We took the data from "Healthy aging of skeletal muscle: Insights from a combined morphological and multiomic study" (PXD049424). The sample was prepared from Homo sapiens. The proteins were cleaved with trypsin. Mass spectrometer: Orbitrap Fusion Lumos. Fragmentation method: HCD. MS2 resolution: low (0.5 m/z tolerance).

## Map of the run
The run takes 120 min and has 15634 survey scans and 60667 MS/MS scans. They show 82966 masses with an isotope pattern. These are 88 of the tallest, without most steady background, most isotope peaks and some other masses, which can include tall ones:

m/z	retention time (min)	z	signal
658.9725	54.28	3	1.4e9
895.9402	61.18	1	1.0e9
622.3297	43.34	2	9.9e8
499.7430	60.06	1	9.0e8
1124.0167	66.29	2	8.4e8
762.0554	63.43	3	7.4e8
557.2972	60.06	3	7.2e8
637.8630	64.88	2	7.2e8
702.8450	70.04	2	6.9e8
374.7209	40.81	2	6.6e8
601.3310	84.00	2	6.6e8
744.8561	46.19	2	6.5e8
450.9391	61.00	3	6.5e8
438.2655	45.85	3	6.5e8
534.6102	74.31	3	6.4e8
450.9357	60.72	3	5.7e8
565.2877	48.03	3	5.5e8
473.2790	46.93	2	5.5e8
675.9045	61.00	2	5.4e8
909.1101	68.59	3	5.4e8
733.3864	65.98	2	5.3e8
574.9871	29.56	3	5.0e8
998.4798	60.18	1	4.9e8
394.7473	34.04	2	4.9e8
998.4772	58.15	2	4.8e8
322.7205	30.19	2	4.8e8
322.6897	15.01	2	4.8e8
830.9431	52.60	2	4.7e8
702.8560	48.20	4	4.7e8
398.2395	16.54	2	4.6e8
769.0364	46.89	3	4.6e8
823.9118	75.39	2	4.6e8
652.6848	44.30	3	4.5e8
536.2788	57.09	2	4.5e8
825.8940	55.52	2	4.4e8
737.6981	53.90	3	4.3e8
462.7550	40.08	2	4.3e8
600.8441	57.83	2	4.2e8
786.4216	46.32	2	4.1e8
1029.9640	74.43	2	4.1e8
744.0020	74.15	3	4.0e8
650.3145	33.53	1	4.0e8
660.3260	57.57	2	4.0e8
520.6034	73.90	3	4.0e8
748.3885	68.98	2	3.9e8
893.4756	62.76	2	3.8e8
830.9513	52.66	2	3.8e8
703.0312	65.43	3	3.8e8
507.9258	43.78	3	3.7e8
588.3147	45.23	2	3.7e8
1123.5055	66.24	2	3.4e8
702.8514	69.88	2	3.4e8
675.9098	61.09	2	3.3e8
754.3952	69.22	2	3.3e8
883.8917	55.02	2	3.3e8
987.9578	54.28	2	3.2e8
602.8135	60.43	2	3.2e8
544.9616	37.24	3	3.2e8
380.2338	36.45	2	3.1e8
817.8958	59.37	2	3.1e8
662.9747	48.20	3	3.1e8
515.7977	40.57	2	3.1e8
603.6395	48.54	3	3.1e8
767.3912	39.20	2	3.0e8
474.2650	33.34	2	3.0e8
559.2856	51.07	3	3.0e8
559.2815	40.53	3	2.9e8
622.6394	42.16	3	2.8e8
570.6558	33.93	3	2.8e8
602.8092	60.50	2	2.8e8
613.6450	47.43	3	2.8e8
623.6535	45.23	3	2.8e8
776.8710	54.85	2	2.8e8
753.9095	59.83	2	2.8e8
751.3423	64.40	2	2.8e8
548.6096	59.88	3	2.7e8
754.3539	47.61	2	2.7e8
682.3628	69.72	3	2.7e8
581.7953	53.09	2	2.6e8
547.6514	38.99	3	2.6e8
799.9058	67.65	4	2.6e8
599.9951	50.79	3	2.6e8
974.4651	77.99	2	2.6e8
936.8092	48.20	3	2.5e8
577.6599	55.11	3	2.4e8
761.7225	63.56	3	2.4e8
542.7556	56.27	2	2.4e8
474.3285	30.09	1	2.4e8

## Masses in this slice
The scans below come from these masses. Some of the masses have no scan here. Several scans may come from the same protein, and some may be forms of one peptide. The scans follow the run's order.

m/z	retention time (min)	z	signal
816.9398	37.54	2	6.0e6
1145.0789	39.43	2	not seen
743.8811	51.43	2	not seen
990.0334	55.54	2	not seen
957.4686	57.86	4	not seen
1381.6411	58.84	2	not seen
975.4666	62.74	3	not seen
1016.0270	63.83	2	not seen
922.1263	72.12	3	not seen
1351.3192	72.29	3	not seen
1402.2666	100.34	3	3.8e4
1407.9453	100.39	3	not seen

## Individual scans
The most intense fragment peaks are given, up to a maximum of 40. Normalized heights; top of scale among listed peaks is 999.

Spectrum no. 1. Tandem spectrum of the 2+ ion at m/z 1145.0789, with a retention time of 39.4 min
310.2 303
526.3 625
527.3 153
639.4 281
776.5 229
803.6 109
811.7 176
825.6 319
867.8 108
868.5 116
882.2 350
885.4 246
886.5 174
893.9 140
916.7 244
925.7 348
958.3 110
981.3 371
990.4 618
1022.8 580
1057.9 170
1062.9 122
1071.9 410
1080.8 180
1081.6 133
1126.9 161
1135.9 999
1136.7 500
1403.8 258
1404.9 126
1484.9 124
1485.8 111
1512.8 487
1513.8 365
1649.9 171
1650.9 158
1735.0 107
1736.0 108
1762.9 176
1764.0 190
Assignments: 310.2 is y2; 526.3 is y4; 639.4 is y5; 776.5 is y6; 1403.8 is y12; 893.9 is y15(2+); 958.3 is y16(2+); 1022.8 is y17(2+); 885.4 is b7; 1081.6 is b9; 1512.8 is b13; 1649.9 is b14; 825.6 is b14(2+); 1762.9 is b15; 882.2 is b15(2+); 925.7 is b16(2+); 990.4 is b17(2+); 868.5 is b7-NH3; 1735.0 is a15; 1135.9 is precursor-H2O(2+); 527.3 is y4 13C; 1404.9 is y12 13C; 1513.8 is b13 13C; 1650.9 is b14 13C; 1764.0 is b15 13C
Call: EDEELLRPVTTTQHLSEYK at M+1
Match confidence: 0.90
Also possible: EDEELLRPVTTTQ[Deamidated]HLSEYK [0.05]

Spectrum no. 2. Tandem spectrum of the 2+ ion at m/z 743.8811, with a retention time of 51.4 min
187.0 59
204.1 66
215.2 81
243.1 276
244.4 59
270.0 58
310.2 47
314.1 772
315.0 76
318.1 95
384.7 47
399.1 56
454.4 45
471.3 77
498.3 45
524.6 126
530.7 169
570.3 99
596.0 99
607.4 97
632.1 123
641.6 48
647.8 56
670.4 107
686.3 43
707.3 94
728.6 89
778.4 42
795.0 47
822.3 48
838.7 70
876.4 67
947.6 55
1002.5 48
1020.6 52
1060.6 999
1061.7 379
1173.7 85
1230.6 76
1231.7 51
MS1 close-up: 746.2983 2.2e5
Assignments: 204.1 is y2; 876.4 is y8; 1060.6 is y10; 530.7 is y10(2+); 1173.7 is y11; 243.1 is b2; 314.1 is b3; 187.0 is y2-NH3; 215.2 is a2; 399.1 is a4; 1061.7 is y10 13C
Call: IEALPSDISIDEGK
Match confidence: 0.90

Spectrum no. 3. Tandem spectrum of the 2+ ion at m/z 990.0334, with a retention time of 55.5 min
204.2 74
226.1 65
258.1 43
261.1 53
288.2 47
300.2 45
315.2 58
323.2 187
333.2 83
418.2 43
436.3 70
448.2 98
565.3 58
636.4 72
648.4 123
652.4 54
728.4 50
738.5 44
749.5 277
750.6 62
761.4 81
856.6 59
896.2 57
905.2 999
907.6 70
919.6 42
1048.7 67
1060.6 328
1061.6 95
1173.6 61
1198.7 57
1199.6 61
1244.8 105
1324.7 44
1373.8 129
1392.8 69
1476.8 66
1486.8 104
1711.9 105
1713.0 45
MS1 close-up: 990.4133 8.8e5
Compared with scan 2, the neutral mass is about 492.30 Da heavier. Recurring here: scan 2's y2, y10 and y11.
Assignments: 204.2 is y2; 333.2 is y3; 448.2 is y4; 648.4 is y6; 761.4 is y7; 1060.6 is y10; 1173.6 is y11; 1244.8 is y12; 1373.8 is y13; 1486.8 is y14; 1711.9 is y16; 856.6 is y16(2+); 905.2 is y17(2+); 919.6 is b9; 315.2 is y3-H2O; 896.2 is y17-H2O(2+); 1061.6 is y10 13C; 1713.0 is y16 13C
Call: GIPPKIEALPSDISIDEGK
Match confidence: 0.90

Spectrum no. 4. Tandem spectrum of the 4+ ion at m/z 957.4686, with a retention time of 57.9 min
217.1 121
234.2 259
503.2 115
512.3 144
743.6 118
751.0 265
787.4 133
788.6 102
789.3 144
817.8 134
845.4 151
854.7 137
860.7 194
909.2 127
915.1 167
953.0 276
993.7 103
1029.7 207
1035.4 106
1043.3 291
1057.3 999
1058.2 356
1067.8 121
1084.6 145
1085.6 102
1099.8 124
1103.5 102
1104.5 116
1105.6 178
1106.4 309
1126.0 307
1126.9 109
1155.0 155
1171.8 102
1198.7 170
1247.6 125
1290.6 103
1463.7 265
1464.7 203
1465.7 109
Assignments: 234.2 is y2; 512.3 is y4; 1084.6 is y9; 1247.6 is y10; 1463.7 is y12; 1171.8 is y20(2+); 845.4 is b7; 1103.5 is b9; 743.6 is b12(2+); 1057.3 is b18(2+); 1126.0 is b19(2+); 817.8 is b21(3+); 1290.6 is b22(2+); 1067.8 is b27(3+); 1106.4 is b28(3+); 1155.0 is b29(3+); 217.1 is a2 or y2-NH3; 909.2 is y23(3+) or b23-H2O(3+); 1198.7 is b30(3+) or b10-H2O; 953.0 is precursor-H2O(4+); 1085.6 is y9 13C; 1464.7 is y12 13C
Call: IMAEREDEELLRPVTTTQ[Deamidated]HLSEYKSELDFMSK
Match confidence: 0.60
Also possible: IMAEREDEELLR[Deamidated]PVTTTQHLSEYKSELDFMSK [0.05]; IMAEREDEELLRPVTTTQHLSEYKSELDFMSK at M+1 [0.05]

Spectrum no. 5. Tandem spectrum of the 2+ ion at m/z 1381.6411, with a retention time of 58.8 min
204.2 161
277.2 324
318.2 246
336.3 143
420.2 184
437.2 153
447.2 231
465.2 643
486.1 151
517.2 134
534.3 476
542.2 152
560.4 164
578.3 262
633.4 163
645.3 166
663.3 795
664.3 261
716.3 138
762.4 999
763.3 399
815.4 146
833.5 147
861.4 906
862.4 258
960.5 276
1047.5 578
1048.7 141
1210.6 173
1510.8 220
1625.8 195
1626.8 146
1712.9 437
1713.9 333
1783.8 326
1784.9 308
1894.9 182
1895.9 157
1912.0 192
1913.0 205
Assignments: 204.2 is y2; 420.2 is y4; 534.3 is y5; 663.3 is y6; 762.4 is y7; 861.4 is y8; 960.5 is y9; 1047.5 is y10; 1210.6 is y11; 1510.8 is y14; 1625.8 is y15; 1712.9 is y16; 1783.8 is y17; 1912.0 is y18; 336.3 is b3; 465.2 is b4; 578.3 is b5; 517.2 is y5-NH3; 645.3 is y6-H2O; 1894.9 is y18-NH3; 318.2 is b3-H2O; 447.2 is b4-H2O; 560.4 is b5-H2O; 833.5 is b8-H2O; 437.2 is a4; 664.3 is y6 13C; 763.3 is y7 13C; 862.4 is y8 13C; 1048.7 is y10 13C; 1626.8 is y15 13C; 1713.9 is y16 13C; 1784.9 is y17 13C; 1895.9 is y18-NH3 13C; 1913.0 is y18 13C
Call: STFEISSVQASDEGNYSVVVENSEGK
Match confidence: 0.99

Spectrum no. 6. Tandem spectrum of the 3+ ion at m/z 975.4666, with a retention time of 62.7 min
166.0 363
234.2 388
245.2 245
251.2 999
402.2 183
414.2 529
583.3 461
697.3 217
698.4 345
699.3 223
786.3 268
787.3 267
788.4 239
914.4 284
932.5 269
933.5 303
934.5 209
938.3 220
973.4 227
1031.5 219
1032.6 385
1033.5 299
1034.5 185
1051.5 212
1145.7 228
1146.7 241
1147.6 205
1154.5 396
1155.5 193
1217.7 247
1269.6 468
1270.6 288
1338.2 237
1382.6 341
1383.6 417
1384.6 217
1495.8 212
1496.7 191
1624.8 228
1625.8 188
Assignments: 583.3 is y5; 698.4 is y6; 914.4 is y8; 1051.5 is y9; 1154.5 is y10; 1269.6 is y11; 1382.6 is y12; 1495.8 is y13; 1624.8 is y14; 251.2 is b2; 414.2 is b3; 973.4 is b9; 1155.5 is y10 13C; 1270.6 is y11 13C; 1496.7 is y13 13C; 1625.8 is y14 13C
Call: IHYTNTSGVLTLEILDCHTDDSGTYR
Match confidence: 0.90

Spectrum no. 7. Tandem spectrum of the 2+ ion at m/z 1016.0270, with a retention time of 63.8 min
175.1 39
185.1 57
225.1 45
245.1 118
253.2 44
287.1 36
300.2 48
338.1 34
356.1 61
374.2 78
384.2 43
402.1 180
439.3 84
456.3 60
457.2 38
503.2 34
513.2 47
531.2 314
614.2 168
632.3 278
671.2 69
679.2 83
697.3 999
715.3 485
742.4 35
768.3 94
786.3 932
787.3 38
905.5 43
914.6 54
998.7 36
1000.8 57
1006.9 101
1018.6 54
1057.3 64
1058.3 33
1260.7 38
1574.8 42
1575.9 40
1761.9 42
Assignments: nothing assigned
Call: no peptide assigned

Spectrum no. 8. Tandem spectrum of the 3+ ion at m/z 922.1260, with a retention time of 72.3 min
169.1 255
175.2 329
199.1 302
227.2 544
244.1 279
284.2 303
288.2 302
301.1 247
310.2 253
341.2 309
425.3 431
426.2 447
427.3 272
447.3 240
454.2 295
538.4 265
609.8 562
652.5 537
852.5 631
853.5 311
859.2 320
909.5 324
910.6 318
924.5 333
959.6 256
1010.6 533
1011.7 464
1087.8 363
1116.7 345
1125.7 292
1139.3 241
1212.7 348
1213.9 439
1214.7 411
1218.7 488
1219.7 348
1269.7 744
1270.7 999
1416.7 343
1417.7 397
Assignments: 175.2 is y1; 288.2 is y2; 425.3 is y3; 538.4 is y4; 652.5 is y5; 852.5 is y7; 1010.6 is y9; 1125.7 is y10; 1212.7 is y11; 1269.7 is y12; 1416.7 is y13; 859.2 is y16(2+); 244.1 is b2; 301.1 is b3; 1139.3 is y21-NH3(2+); 284.2 is b3-NH3; 454.2 is b5-NH3; 853.5 is y7 13C
Call: QDGGLYTLSLGNEFGSDSATVNIHIR
Match confidence: 0.99

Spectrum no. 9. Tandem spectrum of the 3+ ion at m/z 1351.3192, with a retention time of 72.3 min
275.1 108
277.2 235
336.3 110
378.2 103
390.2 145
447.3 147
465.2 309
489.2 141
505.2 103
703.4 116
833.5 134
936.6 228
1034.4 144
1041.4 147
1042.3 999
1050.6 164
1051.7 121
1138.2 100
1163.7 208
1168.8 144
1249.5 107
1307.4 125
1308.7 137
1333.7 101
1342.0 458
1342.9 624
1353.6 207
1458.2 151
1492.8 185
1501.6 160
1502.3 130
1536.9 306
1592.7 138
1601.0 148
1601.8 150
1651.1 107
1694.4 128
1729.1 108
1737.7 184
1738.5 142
Assignments: 275.1 is y2; 489.2 is y4; 703.4 is y6; 1492.8 is y13; 1168.8 is y21(2+); 1307.4 is y23(2+); 1458.2 is y26(2+); 1601.0 is y29(2+); 1737.7 is y32(2+); 465.2 is b4; 1308.7 is b25(2+); 833.5 is y7-NH3; 1041.4 is b20-H2O(2+); 1353.6 is a13; 1501.6 is y27(2+) or b28(2+); 1536.9 is y28(2+) or b29(2+)
Call: STFEISSVQASDEGNYSVVVENSEGKQEAEFTLTIQK at M+1
Match confidence: 0.45
Also possible: STFEISSVQASDEGN[Deamidated]YSVVVENSEGKQEAEFTLTIQK [0.15]; STFEISSVQASDEGNYSVVVEN[Deamidated]SEGKQEAEFTLTIQK [0.15]; STFEISSVQ[Deamidated]ASDEGNYSVVVENSEGKQEAEFTLTIQK [0.05]

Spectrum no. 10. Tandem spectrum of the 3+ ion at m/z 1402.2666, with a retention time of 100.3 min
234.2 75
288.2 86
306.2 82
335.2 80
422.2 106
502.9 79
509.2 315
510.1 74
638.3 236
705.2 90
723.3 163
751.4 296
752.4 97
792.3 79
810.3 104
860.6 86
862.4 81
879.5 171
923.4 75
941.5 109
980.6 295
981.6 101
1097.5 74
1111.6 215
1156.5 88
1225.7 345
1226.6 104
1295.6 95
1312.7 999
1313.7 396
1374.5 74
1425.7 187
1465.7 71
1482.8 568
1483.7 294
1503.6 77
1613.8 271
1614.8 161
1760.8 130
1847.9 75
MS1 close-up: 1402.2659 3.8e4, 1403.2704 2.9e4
Assignments: 234.2 is y2; 335.2 is y3; 422.2 is y4; 509.2 is y5; 638.3 is y6; 751.4 is y7; 879.5 is y8; 980.6 is y9; 1111.6 is y10; 1225.7 is y11; 1312.7 is y12; 1425.7 is y13; 1482.8 is y14; 1613.8 is y15; 1760.8 is y16; 1847.9 is y17; 306.2 is b3; 723.3 is b7; 810.3 is b8; 941.5 is b9; 1374.5 is b13; 1503.6 is b14; 862.4 is y8-NH3; 1295.6 is y12-NH3; 1465.7 is y14-NH3; 288.2 is b3-H2O; 705.2 is b7-H2O; 792.3 is b8-H2O; 923.4 is b9-H2O; 1097.5 is b11-H2O; 510.1 is y5 13C; 752.4 is y7 13C; 981.6 is y9 13C; 1226.6 is y11 13C; 1313.7 is y12 13C; 1483.7 is y14 13C; 1614.8 is y15 13C
Call: FASMSAQSMSSMQESFVEMSSSSFMGISNMTQLESSTSK
Match confidence: 0.99

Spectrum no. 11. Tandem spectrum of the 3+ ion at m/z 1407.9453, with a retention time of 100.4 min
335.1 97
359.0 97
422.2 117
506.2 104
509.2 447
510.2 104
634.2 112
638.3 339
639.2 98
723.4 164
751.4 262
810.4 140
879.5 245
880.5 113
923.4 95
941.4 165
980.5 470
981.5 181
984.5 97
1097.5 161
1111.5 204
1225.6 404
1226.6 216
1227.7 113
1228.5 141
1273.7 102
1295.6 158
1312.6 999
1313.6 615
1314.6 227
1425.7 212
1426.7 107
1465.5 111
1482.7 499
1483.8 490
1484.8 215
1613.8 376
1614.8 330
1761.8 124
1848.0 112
Assignments: 335.1 is y3; 422.2 is y4; 509.2 is y5; 638.3 is y6; 751.4 is y7; 879.5 is y8; 980.5 is y9; 1111.5 is y10; 1225.6 is y11; 1312.6 is y12; 1425.7 is y13; 1482.7 is y14; 1613.8 is y15; 723.4 is b7; 810.4 is b8; 941.4 is b9; 506.2 is b5-H2O; 923.4 is b9-H2O; 1097.5 is b11-H2O; 1228.5 is b12-H2O; 1295.6 is y12-NH3 or b24-H2O(2+); 1848.0 is b34-H2O(2+) or y17; 510.2 is y5 13C; 639.2 is y6 13C; 880.5 is y8 13C; 981.5 is y9 13C; 1226.6 is y11 13C; 1313.6 is y12 13C; 1426.7 is y13 13C; 1483.8 is y14 13C; 1614.8 is y15 13C
Call: FASMSAQSMSSMQESFVEM[Oxidation]SSSSFMGISNMTQLESSTSK at M+1
Match confidence: 0.65
Also possible: FASMSAQSMSSM[Oxidation]QESFVEMSSSSFMGISNMTQLESSTSK at M+1 [0.20]

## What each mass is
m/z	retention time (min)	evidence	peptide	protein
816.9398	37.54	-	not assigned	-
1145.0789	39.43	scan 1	EDEELLRPVTTTQHLSEYK at M+1	TTN
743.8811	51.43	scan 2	IEALPSDISIDEGK	TTN
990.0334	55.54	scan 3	GIPPKIEALPSDISIDEGK	TTN
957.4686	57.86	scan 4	IMAEREDEELLRPVTTTQ[Deamidated]HLSEYKSELDFMSK (uncertain)	TTN, if the peptide is right
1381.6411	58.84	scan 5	STFEISSVQASDEGNYSVVVENSEGK	TTN
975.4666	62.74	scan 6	IHYTNTSGVLTLEILDCHTDDSGTYR	TTN
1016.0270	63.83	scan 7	not assigned	-
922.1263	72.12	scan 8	QDGGLYTLSLGNEFGSDSATVNIHIR	TTN
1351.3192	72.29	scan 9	STFEISSVQASDEGNYSVVVENSEGKQEAEFTLTIQK at M+1 (modification uncertain)	TTN
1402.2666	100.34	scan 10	FASMSAQSMSSMQESFVEMSSSSFMGISNMTQLESSTSK	TTN
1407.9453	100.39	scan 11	FASMSAQSMSSMQESFVEM[Oxidation]SSSSFMGISNMTQLESSTSK at M+1 (uncertain)	TTN, if the peptide is right

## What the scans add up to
- Scans 1, 2, 3, 5, 6, 8, 9 and 10: 8 peptides of Titin (TTN, Q8WZ42). These scans cover residues 33128-33146, 33347-33372, 33543-33579, 34207-34245, 34253-34271 and 34323-34348 of its 34350 residues. Scans 4 and 11 may belong here too.